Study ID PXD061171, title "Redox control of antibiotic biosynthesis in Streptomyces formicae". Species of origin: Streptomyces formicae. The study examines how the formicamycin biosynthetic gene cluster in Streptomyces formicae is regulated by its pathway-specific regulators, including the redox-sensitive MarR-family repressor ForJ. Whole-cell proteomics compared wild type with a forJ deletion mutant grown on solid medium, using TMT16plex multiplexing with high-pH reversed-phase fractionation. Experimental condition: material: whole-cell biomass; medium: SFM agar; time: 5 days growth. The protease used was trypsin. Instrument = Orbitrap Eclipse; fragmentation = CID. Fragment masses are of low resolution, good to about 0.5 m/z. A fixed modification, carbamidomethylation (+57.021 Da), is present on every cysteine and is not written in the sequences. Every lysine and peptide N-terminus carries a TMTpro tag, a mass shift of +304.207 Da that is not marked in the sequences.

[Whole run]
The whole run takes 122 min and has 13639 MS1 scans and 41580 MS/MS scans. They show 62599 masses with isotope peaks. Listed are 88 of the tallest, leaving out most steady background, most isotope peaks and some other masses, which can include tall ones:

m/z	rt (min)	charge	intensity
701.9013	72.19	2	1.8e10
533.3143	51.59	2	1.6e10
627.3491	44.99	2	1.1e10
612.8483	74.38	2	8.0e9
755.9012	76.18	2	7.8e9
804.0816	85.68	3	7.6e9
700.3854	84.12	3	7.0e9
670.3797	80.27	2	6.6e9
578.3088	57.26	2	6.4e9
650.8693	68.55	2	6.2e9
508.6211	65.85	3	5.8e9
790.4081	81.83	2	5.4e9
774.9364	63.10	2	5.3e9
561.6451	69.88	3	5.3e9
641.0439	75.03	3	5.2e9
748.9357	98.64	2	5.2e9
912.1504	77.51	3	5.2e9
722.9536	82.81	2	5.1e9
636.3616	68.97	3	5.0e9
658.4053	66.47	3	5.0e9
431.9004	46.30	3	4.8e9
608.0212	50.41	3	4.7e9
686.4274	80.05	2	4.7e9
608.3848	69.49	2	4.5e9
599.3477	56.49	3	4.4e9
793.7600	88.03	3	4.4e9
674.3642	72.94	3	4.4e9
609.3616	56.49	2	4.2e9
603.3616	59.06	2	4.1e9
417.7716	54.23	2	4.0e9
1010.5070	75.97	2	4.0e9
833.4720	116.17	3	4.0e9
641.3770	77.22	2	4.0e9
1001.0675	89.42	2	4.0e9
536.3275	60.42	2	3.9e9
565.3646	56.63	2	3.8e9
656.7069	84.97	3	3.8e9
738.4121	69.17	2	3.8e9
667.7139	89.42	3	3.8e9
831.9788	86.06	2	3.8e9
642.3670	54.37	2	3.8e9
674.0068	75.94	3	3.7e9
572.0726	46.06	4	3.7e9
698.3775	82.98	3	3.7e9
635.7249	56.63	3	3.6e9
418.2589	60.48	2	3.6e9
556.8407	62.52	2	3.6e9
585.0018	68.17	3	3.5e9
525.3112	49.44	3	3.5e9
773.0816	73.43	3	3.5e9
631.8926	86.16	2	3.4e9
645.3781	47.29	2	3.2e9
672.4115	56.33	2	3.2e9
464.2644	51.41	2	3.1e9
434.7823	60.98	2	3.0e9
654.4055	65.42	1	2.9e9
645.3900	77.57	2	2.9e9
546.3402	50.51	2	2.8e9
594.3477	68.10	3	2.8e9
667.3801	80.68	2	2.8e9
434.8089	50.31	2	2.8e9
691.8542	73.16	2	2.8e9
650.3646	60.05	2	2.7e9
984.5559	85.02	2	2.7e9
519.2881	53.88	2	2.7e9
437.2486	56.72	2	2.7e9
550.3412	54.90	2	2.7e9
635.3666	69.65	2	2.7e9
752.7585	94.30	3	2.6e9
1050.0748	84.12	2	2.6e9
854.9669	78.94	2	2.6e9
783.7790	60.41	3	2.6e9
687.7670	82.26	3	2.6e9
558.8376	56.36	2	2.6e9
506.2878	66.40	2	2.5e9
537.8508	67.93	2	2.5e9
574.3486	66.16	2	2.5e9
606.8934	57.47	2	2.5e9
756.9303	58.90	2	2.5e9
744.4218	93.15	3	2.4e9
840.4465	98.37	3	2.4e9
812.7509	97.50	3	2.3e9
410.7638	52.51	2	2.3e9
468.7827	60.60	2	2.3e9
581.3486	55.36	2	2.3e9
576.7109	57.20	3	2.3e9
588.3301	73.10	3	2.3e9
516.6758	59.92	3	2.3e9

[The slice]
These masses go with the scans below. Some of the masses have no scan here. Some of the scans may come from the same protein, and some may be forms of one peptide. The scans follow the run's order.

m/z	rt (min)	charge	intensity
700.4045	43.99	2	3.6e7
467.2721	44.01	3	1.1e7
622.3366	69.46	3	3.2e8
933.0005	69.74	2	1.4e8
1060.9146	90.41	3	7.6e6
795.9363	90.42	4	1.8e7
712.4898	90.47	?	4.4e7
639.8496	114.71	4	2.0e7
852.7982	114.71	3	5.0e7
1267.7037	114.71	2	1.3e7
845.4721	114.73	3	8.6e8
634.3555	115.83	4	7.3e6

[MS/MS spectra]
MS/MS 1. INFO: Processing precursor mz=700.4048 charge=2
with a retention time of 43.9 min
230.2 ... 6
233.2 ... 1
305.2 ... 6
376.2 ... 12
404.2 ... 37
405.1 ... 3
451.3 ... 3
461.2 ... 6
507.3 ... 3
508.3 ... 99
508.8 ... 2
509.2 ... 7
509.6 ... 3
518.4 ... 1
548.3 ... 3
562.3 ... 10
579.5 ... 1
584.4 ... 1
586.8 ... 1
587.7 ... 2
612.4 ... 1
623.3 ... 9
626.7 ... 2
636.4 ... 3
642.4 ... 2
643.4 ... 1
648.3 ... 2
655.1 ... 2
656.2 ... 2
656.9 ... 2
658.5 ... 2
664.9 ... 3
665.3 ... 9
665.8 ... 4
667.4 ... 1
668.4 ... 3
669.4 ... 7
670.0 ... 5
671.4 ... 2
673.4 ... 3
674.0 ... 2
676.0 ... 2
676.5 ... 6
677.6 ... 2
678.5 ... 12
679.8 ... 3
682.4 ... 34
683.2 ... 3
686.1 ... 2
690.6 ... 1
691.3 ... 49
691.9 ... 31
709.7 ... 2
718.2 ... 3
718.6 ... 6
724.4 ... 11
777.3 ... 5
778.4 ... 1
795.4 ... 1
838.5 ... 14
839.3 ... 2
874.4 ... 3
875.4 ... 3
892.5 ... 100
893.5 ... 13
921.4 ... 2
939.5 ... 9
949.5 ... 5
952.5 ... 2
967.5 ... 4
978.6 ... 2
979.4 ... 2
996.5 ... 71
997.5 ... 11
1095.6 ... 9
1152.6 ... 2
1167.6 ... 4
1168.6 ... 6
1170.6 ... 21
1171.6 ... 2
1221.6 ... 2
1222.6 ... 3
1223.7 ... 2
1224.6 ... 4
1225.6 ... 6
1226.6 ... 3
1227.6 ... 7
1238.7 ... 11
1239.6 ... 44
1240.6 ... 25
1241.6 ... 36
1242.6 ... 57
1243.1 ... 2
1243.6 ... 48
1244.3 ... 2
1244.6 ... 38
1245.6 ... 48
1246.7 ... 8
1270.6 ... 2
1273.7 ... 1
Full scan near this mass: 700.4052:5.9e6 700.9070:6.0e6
Explained peaks:
a1	376.2
b1	404.2
b1 M+1	405.1
y1	451.3
y2	508.3
b3	562.3
y3	623.3
b4-H2O	658.5
b4	676.5
b4 M+1	677.6
precursor-H2O++	691.3
y4	724.4
b5	777.3
b5 M+1	778.4
y5	838.5
b6-H2O	874.4
b6	892.5
b6 M+1	893.5
y6	939.5
b7	949.5
y7-H2O	978.6
y7	996.5
y7 M+1	997.5
First choice: VGTNTDGK
P(correct): 0.99
Protein: peptidylprolyl isomerase (KY5_1441c, A0A291Q428)

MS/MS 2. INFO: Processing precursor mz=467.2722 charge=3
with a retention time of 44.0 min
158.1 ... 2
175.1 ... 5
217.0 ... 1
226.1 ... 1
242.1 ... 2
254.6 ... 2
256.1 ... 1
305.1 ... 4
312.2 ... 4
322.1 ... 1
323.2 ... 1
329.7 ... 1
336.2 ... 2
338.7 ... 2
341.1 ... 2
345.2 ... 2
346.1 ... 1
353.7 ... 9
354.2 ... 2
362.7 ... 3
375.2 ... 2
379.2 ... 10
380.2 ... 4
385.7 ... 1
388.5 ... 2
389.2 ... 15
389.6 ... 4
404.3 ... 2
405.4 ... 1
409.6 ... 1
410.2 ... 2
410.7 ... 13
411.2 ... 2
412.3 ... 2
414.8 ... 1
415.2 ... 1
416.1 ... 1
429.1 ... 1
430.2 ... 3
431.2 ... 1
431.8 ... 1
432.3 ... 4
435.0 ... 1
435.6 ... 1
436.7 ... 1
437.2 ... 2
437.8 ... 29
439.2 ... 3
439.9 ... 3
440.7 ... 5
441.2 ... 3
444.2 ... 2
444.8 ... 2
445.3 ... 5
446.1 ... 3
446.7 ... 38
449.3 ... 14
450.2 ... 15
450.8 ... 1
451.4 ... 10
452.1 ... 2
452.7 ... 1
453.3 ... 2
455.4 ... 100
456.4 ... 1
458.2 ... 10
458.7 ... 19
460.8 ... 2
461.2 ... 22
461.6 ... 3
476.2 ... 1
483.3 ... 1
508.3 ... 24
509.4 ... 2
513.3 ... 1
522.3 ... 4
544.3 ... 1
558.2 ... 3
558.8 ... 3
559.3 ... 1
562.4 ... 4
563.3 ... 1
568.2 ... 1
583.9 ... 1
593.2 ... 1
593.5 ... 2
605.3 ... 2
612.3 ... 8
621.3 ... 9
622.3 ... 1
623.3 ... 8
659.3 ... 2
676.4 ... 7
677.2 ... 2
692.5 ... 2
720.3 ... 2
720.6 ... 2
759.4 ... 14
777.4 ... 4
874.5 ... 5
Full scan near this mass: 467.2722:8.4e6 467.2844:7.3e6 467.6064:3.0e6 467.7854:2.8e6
Same neutral mass as scan 1, in a different charge state and at about the same time. Recurring here: that scan's b3, b4, b5, y2 and y3.
Explained peaks:
y3++	312.2
b4++	338.7
y4-H2O++	353.7
y4++	362.7
b5++	389.2
y5-H2O++	410.7
b6-H2O++	437.8
b6++	446.7
y2	508.3
y2 M+1	509.4
b3	562.4
b3 M+1	563.3
y3	623.3
b4	676.4
b4 M+1	677.2
b5-H2O	759.4
b5	777.4
b6-H2O	874.5
First choice: VGTNTDGK
P(correct): 0.99
Protein: peptidylprolyl isomerase (KY5_1441c, A0A291Q428)

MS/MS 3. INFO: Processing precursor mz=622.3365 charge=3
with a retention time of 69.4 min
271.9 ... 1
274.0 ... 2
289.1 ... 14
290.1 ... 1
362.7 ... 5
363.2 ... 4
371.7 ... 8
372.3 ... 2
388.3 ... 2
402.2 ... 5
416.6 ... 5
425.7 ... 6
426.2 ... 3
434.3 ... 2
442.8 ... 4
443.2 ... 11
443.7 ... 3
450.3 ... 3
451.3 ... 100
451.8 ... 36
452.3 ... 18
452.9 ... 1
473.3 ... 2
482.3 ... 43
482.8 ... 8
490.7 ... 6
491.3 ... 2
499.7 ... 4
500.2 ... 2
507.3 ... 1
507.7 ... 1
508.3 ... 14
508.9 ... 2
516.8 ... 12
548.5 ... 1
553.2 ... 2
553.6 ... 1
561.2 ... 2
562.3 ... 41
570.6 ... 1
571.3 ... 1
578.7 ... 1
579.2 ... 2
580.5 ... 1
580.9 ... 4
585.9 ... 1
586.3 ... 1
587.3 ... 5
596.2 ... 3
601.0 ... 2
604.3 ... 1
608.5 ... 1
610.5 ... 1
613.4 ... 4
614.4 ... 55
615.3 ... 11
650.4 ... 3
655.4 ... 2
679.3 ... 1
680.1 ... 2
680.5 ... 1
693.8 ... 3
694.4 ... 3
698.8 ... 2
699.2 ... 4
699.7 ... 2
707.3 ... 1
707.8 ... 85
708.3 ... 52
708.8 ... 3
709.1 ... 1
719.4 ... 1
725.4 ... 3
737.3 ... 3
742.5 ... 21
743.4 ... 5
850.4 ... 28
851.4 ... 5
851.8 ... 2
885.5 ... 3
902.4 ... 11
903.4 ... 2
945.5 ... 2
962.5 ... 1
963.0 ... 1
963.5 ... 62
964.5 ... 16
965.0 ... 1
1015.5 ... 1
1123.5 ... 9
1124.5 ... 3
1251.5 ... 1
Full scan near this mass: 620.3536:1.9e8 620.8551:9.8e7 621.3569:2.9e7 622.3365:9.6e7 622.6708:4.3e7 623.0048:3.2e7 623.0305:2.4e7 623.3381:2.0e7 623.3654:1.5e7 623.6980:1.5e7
Explained peaks:
y3++	371.7
b5++	425.7
y1	451.3
y4++	451.8
b6-H2O++	473.3
b6++	482.3
y5++	508.3
b7-H2O++	553.2
b7++	562.3
y2	614.4
y2 M+1	615.3
b3	650.4
b9++	707.8
y3-NH3	725.4
b4	737.3
y3	742.5
y3 M+1	743.4
b5	850.4
b5 M+1	851.4
y4-NH3	885.5
y4	902.4
y4 M+1	903.4
b6	963.5
b6 M+1	964.5
b7	1123.5
b7 M+1	1124.5
First choice: ETDSLLCQYK
P(correct): 0.99
Protein: peptidylprolyl isomerase (KY5_1441c, A0A291Q428)

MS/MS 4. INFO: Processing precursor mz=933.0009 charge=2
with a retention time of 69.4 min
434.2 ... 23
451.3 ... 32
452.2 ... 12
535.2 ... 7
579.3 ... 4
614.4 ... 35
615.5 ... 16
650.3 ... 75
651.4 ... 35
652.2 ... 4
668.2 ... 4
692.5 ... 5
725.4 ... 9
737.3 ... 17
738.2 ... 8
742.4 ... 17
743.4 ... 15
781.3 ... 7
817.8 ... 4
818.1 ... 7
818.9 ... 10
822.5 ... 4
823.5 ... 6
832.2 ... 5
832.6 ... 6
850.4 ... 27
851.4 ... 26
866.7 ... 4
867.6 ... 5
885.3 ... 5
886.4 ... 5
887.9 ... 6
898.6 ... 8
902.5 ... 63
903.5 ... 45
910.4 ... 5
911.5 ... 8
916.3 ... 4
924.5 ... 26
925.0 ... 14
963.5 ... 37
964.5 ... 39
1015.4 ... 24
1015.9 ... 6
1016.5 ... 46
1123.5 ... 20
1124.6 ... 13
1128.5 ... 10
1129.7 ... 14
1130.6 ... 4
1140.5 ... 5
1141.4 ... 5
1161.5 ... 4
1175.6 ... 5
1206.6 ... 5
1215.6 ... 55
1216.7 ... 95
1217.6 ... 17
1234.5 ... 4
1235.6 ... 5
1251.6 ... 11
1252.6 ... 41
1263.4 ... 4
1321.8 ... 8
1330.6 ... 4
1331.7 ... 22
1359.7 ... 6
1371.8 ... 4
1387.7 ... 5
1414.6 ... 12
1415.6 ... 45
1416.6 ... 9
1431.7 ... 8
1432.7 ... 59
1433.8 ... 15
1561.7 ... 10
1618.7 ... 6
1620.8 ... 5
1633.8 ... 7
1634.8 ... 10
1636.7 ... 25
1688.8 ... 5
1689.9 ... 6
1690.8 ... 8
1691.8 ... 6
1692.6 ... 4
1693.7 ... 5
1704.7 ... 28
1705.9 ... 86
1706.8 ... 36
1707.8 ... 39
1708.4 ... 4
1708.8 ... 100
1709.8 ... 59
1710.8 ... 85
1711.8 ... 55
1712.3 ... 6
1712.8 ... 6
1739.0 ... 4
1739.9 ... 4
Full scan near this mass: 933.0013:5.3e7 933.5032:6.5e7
The same neutral mass as scan 3, at another charge and at about the same time. Shared peaks include scan 3's b4, b5, b6, b7, y1, y2, y3 and y4.
Explained peaks:
b1	434.2
y1	451.3
y1 M+1	452.2
b2	535.2
y2	614.4
y2 M+1	615.5
b3	650.3
b3 M+1	651.4
y3-NH3	725.4
b4	737.3
b4 M+1	738.2
y3	742.4
a5	822.5
b5	850.4
y4-NH3	885.3
y4	902.5
y4 M+1	903.5
precursor-NH3++	925.0
b6	963.5
y5	1015.4
b7	1123.5
b7 M+1	1124.6
y6	1128.5
y7	1215.6
b8-NH3	1234.5
b8	1251.6
y8	1330.6
b9	1414.6
y9	1431.7
First choice: ETDSLLCQYK
P(correct): 0.99
Protein: peptidylprolyl isomerase (KY5_1441c, A0A291Q428)

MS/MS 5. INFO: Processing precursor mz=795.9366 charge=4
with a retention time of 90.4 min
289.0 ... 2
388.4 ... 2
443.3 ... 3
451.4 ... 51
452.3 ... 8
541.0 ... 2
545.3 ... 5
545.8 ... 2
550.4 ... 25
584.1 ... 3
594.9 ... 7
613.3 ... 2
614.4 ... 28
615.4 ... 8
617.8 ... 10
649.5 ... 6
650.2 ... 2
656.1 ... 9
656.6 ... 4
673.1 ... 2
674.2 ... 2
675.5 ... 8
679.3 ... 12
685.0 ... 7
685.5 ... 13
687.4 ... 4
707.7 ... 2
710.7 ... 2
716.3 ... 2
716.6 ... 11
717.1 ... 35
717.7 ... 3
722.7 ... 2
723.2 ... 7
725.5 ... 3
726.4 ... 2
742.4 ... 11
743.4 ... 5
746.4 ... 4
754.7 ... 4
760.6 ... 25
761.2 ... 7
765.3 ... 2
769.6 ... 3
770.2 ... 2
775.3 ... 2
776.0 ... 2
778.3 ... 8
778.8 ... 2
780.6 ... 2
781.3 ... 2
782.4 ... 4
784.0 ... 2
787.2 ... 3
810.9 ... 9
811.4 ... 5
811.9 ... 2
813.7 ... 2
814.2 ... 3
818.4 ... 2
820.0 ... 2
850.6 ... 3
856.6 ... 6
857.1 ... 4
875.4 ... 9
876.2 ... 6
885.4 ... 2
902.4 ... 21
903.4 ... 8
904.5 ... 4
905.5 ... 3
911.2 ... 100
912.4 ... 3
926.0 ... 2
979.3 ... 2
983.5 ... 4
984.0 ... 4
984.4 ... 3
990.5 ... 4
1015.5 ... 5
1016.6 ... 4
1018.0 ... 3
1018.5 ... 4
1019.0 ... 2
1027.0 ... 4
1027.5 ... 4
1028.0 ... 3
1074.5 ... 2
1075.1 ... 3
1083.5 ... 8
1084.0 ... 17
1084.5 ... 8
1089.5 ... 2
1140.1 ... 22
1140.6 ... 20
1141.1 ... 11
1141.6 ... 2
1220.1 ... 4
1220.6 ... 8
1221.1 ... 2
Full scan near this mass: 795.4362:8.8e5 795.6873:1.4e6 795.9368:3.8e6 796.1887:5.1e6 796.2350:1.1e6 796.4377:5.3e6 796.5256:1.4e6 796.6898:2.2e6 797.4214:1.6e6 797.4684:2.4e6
Compared with scan 3, this peptide measures about 1315.73 Da heavier. The peaks in common include that scan's y1, y2, y3 and y4. Moved by the same mass, divided by the ion's charge: that scan's b5++ to 1084.0 (b15++ here), b6++ to 1140.1 (b16++ here), b7++ to 1220.6 (b17++ here).
Explained peaks:
y1	451.4
y1 M+1	452.3
y2	614.4
y2 M+1	615.4
a4	675.5
b4-H2O	685.5
y9++	716.6
y3	742.4
y3 M+1	743.4
b10++	810.9
b5	818.4
b6	875.4
y4-NH3	885.4
y4	902.4
y4 M+1	903.4
b13++	983.5
b7	990.5
y5	1015.5
y5 M+1	1016.6
b14++	1027.0
b15++	1084.0
b8	1089.5
b16++	1140.1
b17++	1220.6
First choice: VLEGDGDVVKETDSLLCQYK
P(correct): 0.99
Protein: peptidylprolyl isomerase (KY5_1441c, A0A291Q428)

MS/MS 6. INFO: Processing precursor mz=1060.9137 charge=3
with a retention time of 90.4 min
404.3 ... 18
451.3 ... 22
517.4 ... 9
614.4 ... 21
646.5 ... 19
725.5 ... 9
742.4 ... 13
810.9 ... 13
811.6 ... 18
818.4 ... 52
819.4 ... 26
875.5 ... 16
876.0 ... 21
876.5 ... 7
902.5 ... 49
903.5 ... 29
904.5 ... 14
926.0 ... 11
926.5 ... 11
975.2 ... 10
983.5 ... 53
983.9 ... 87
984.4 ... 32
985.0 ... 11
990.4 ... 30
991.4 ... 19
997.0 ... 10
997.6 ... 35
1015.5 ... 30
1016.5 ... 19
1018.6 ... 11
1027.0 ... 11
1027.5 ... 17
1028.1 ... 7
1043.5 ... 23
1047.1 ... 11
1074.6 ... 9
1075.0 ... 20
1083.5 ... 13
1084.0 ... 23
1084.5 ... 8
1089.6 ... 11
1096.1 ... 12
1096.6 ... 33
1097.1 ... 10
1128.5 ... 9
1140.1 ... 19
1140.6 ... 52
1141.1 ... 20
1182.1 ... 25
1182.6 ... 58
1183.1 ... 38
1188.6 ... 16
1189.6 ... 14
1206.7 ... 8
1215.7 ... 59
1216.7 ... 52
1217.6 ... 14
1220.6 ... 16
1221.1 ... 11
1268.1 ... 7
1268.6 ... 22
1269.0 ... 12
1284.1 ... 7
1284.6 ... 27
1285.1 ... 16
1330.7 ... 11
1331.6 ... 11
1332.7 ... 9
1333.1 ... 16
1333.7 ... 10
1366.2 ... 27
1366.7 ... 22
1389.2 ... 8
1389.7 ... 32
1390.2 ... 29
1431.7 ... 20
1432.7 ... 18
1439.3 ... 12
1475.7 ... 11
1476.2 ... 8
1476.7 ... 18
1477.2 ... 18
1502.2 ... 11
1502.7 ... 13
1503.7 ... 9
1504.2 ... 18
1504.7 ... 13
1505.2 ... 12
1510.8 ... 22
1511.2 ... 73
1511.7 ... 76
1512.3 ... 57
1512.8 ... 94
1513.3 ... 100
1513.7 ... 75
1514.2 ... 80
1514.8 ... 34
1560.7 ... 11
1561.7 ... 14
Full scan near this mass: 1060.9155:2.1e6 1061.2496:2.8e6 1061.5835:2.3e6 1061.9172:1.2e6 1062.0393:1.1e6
Same neutral mass as scan 5, in a different charge state and at about the same time. The peaks in common include that scan's b10++, b13++, b16++, y1, y2, y3, y4 and y5.
Explained peaks:
b1	404.3
y1	451.3
b2	517.4
y2	614.4
b3	646.5
y3	742.4
b10++	810.9
b5	818.4
b5 M+1	819.4
b11++	876.0
y4	902.5
y4 M+1	903.5
b12++	926.0
b13++	983.9
b7	990.4
b7 M+1	991.4
y11++	997.0
y5	1015.5
y5 M+1	1016.5
b14++	1027.5
b15-H2O++	1074.6
b15++	1083.5
b8	1089.6
y13++	1096.6
y6	1128.5
b16++	1140.6
y15++	1182.6
b9	1188.6
b9 M+1	1189.6
y7	1215.7
y7 M+1	1216.7
y17++	1268.1
b18++	1284.1
y8	1330.7
y8 M+1	1331.6
y18++	1333.1
b19++	1366.2
y19++	1389.7
y9	1431.7
y9 M+1	1432.7
y10	1560.7
First choice: VLEGDGDVVKETDSLLCQYK
P(correct): 0.99
Protein: peptidylprolyl isomerase (KY5_1441c, A0A291Q428)

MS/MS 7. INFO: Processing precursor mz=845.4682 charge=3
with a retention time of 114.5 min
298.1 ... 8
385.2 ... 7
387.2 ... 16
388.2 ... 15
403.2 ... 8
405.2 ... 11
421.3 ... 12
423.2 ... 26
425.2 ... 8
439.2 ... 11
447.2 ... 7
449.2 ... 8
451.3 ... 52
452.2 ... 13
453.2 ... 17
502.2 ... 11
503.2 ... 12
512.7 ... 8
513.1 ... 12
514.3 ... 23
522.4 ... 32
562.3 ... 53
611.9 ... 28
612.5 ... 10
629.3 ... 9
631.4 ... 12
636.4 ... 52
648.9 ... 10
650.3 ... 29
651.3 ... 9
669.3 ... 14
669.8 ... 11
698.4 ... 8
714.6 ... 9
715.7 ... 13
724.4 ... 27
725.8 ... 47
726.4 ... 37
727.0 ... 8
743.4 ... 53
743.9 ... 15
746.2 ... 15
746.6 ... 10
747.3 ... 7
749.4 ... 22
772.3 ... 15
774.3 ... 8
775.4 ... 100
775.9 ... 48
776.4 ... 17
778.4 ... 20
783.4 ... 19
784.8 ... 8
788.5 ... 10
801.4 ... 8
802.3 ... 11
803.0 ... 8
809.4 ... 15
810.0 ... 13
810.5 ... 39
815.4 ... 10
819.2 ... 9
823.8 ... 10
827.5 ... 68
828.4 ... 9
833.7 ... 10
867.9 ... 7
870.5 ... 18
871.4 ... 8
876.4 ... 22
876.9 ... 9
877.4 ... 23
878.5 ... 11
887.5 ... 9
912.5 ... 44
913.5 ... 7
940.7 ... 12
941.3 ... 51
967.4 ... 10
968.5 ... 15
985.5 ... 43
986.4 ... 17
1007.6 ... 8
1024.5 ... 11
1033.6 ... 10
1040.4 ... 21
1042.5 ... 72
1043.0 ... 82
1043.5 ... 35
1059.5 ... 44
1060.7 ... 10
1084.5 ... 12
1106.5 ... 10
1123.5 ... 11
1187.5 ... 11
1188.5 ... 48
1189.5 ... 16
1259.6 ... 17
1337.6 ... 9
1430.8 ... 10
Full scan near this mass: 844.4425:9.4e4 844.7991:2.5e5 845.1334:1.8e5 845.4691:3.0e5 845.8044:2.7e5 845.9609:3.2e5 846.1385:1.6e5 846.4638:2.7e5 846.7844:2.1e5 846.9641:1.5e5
Explained peaks:
a2	421.3
b2	449.2
y1	451.3
y1 M+1	452.2
y2	522.4
b9++	611.9
y3	636.4
b10++	669.3
b11++	725.8
b12++	775.4
b5	778.4
y4	783.4
y5	870.5
y5 M+1	871.4
b14++	876.4
b6	877.4
b6 M+1	878.5
y6-NH3	968.5
y6	985.5
y6 M+1	986.4
b7	1024.5
b17++	1043.0
y7	1084.5
b8	1123.5
b10	1337.6
First choice: GSDTLVFVVDLVDSFNAK
P(correct): 0.99
Protein: peptidylprolyl isomerase (KY5_1441c, A0A291Q428)

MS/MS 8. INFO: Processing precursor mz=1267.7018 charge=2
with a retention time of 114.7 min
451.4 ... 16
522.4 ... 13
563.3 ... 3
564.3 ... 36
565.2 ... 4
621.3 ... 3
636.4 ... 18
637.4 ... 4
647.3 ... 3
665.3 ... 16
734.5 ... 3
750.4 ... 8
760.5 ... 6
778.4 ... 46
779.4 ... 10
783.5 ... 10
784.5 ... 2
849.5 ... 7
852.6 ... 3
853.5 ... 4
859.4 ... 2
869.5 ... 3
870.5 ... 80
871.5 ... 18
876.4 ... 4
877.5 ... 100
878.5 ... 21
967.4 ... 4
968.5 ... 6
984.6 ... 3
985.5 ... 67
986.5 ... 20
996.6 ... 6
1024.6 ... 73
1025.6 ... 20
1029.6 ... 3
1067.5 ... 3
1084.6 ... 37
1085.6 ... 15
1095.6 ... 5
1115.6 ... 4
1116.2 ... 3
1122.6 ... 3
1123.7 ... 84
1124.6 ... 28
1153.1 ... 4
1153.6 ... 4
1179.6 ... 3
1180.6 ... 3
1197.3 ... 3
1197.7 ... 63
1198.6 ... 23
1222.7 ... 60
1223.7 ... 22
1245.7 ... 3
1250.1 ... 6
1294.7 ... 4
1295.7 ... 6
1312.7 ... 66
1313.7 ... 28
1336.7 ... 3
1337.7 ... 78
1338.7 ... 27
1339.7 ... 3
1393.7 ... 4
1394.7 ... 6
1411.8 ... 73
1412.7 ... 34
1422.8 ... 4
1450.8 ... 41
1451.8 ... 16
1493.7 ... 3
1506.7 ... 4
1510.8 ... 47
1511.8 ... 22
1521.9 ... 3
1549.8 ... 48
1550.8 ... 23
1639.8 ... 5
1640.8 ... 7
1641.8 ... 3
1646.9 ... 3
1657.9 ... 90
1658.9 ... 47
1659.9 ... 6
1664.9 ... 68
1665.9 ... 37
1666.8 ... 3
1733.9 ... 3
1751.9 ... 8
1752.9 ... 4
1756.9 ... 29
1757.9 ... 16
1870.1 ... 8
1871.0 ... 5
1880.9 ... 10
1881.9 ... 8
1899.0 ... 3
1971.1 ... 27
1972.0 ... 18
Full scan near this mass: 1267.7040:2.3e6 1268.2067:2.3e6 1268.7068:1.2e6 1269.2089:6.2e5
Same neutral mass as scan 7, at another charge and at about the same time. Shared peaks include that scan's b10, y1, y2, y3, y4, y5, y6 and y7.
Explained peaks:
y1	451.4
y2	522.4
b3	564.3
b3 M+1	565.2
y3	636.4
b4-H2O	647.3
b4	665.3
a5	750.4
b5-H2O	760.5
b5	778.4
b5 M+1	779.4
y4	783.5
y4 M+1	784.5
a6	849.5
y5-H2O	852.6
y5-NH3	853.5
b6-H2O	859.4
y5	870.5
y5 M+1	871.5
b6	877.5
b6 M+1	878.5
y6-H2O	967.4
y6-NH3	968.5
y6	985.5
y6 M+1	986.5
a7	996.6
b7	1024.6
b7 M+1	1025.6
y7-NH3	1067.5
y7	1084.6
y7 M+1	1085.6
a8	1095.6
b8	1123.7
b8 M+1	1124.6
y8-H2O	1179.6
y8	1197.7
y8 M+1	1198.6
b9	1222.7
b9 M+1	1223.7
y9-H2O	1294.7
y9-NH3	1295.7
y9	1312.7
y9 M+1	1313.7
b10	1337.7
b10 M+1	1338.7
y10-H2O	1393.7
y10-NH3	1394.7
y10	1411.8
y10 M+1	1412.7
a11	1422.8
b11	1450.8
b11 M+1	1451.8
y11-NH3	1493.7
y11	1510.8
y11 M+1	1511.8
a12	1521.9
b12	1549.8
b12 M+1	1550.8
y12-H2O	1639.8
y12-NH3	1640.8
y12-NH3 M+1	1641.8
b13-H2O	1646.9
y12	1657.9
y12 M+1	1658.9
b13	1664.9
b13 M+1	1665.9
b14-H2O	1733.9
b14	1751.9
b14 M+1	1752.9
y13	1756.9
y13 M+1	1757.9
y14	1870.1
b15-H2O	1880.9
b15-H2O M+1	1881.9
b15	1899.0
y15	1971.1
y15 M+1	1972.0
First choice: GSDTLVFVVDLVDSFNAK
P(correct): 0.99
Protein: peptidylprolyl isomerase (KY5_1441c, A0A291Q428)

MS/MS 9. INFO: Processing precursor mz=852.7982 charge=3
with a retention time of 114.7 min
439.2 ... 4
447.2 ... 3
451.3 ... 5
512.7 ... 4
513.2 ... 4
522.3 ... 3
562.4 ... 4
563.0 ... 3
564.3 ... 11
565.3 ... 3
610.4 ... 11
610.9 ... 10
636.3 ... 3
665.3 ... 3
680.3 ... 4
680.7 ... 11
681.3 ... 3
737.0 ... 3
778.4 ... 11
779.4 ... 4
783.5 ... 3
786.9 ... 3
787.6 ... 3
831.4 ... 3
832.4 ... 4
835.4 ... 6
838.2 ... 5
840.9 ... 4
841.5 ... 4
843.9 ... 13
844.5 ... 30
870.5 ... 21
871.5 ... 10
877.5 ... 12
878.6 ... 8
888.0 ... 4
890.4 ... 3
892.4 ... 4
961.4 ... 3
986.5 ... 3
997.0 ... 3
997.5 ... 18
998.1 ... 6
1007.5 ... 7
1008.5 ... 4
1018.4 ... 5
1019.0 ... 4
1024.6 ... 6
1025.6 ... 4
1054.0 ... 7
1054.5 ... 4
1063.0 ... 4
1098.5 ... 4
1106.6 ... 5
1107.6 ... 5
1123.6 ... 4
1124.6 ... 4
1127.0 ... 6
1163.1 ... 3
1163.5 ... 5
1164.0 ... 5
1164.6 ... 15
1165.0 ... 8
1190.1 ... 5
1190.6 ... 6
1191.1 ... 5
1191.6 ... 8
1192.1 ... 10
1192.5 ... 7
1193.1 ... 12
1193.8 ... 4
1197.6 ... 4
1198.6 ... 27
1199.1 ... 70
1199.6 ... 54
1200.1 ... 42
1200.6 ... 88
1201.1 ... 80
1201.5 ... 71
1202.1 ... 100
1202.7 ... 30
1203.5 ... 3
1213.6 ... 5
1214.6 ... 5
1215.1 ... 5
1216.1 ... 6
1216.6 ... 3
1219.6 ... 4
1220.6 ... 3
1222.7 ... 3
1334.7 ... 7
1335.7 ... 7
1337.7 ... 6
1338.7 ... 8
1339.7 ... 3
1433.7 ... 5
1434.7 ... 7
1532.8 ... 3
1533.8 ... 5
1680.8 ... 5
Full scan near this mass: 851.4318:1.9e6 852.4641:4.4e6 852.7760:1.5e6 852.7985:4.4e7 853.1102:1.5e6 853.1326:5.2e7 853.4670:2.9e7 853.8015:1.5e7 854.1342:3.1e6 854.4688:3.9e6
Explained peaks: no ion series assigned
First choice: unidentified

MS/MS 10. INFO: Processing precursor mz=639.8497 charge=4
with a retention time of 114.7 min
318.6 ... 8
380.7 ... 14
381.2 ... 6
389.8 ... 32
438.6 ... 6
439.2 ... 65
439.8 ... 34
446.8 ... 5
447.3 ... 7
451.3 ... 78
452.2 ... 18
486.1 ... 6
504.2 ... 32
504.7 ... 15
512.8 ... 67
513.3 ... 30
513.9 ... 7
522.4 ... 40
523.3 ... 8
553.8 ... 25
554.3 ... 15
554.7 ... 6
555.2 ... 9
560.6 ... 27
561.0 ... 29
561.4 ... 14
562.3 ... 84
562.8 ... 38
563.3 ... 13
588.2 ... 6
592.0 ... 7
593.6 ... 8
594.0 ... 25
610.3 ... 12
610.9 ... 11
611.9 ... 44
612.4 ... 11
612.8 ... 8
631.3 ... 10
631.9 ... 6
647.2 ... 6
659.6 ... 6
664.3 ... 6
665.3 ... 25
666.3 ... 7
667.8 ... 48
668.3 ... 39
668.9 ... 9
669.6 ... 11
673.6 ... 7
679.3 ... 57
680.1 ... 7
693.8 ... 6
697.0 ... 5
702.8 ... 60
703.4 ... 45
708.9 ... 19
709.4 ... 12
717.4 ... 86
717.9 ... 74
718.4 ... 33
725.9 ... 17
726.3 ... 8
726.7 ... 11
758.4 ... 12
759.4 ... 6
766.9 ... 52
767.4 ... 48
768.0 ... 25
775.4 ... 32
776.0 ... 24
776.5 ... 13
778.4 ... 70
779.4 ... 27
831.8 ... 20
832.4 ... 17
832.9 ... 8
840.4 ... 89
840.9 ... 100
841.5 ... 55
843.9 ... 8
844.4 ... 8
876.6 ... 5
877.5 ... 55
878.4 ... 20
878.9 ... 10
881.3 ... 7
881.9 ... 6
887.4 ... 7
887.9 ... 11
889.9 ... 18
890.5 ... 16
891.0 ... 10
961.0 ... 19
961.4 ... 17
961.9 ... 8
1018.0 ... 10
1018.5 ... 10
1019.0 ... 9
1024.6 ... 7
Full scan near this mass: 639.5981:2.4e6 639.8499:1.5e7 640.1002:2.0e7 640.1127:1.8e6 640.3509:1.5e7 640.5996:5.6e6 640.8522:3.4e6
Relative to scan 8, this peptide measures about 21.98 Da heavier. Shared peaks include that scan's b4, b5, b6, b7, y1 and y2.
Explained peaks:
y1	451.3
y1 M+1	452.2
y2	522.4
y2 M+1	523.3
b9++	611.9
b4	665.3
b4 M+1	666.3
y9++	667.8
b10++	669.6
y10++	717.4
b11++	725.9
y11++	766.9
b12++	775.4
b5	778.4
b5 M+1	779.4
y12++	840.9
b13++	843.9
b6	877.5
b6 M+1	878.4
y13++	889.9
b15++	961.0
b16++	1018.0
b7	1024.6
First choice: GSDTLVFVVDLVDSFNAK, carrying a sodium ion in place of a proton (+21.982 Da) at an undetermined site
P(correct): 0.90
Protein: peptidylprolyl isomerase (KY5_1441c, A0A291Q428)

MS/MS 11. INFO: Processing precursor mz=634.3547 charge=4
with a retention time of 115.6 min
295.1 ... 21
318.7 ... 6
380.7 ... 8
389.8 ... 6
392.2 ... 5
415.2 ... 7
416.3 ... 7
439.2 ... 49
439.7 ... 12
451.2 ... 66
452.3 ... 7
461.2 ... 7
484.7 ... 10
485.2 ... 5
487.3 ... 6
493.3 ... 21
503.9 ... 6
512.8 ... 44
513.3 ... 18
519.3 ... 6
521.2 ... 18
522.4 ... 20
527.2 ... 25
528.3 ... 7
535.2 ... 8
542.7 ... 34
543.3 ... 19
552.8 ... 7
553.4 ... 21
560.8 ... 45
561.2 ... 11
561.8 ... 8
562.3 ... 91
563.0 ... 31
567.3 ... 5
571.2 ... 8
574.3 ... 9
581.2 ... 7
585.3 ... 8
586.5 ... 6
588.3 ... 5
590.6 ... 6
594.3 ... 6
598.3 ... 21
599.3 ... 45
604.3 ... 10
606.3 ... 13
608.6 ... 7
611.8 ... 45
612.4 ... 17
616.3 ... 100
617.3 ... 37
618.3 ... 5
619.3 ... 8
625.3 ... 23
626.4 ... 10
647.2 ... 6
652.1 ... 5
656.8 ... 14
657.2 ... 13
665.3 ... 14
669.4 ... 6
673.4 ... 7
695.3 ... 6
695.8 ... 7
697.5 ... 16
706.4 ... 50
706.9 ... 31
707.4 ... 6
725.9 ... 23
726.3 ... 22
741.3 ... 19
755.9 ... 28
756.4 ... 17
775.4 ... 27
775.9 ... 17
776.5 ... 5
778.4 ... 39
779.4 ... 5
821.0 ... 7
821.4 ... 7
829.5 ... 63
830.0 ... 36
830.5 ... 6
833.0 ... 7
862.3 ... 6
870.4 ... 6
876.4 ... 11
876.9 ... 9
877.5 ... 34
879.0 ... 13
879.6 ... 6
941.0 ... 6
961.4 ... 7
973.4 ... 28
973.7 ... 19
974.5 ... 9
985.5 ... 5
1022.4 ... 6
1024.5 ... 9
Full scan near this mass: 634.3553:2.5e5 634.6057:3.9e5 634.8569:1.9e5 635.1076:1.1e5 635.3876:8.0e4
Same neutral mass as scan 8, in a different charge state. Shared peaks include scan 8's b4, b5, b6, b7, y1, y2 and y6.
Explained peaks:
y1	451.2
y1 M+1	452.3
y6++	493.3
y2	522.4
y8++	599.3
b9++	611.8
y3-NH3	619.3
y9++	656.8
b4	665.3
y10++	706.4
b11++	725.9
y11++	755.9
b12++	775.4
b5	778.4
b5 M+1	779.4
y12++	829.5
b14++	876.4
b6	877.5
y13++	879.0
y6	985.5
b7	1024.5
First choice: GSDTLVFVVDLVDSFNAK
P(correct): 0.99
Protein: peptidylprolyl isomerase (KY5_1441c, A0A291Q428)

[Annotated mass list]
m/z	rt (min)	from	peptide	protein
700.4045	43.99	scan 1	VGTNTDGK	peptidylprolyl isomerase (A0A291Q428)
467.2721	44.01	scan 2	VGTNTDGK	peptidylprolyl isomerase (A0A291Q428)
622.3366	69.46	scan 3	ETDSLLCQYK	peptidylprolyl isomerase (A0A291Q428)
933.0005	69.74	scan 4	ETDSLLCQYK	peptidylprolyl isomerase (A0A291Q428)
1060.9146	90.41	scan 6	VLEGDGDVVKETDSLLCQYK	peptidylprolyl isomerase (A0A291Q428)
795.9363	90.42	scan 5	VLEGDGDVVKETDSLLCQYK	peptidylprolyl isomerase (A0A291Q428)
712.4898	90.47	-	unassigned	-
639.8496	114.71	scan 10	GSDTLVFVVDLVDSFNAK with a sodium ion in place of a proton (+21.982 Da) (unlocalised)	peptidylprolyl isomerase (A0A291Q428)
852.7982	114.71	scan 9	unassigned	-
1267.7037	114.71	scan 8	GSDTLVFVVDLVDSFNAK	peptidylprolyl isomerase (A0A291Q428)
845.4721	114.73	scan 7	GSDTLVFVVDLVDSFNAK	peptidylprolyl isomerase (A0A291Q428)
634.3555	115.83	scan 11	GSDTLVFVVDLVDSFNAK	peptidylprolyl isomerase (A0A291Q428)

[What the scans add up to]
- Scans 1, 2, 3, 4, 5, 6, 7, 8, 10 and 11: 4 peptides of peptidylprolyl isomerase (KY5_1441c, A0A291Q428). These scans cover residues 171-188, 206-213 and 233-252 of its 331 residues.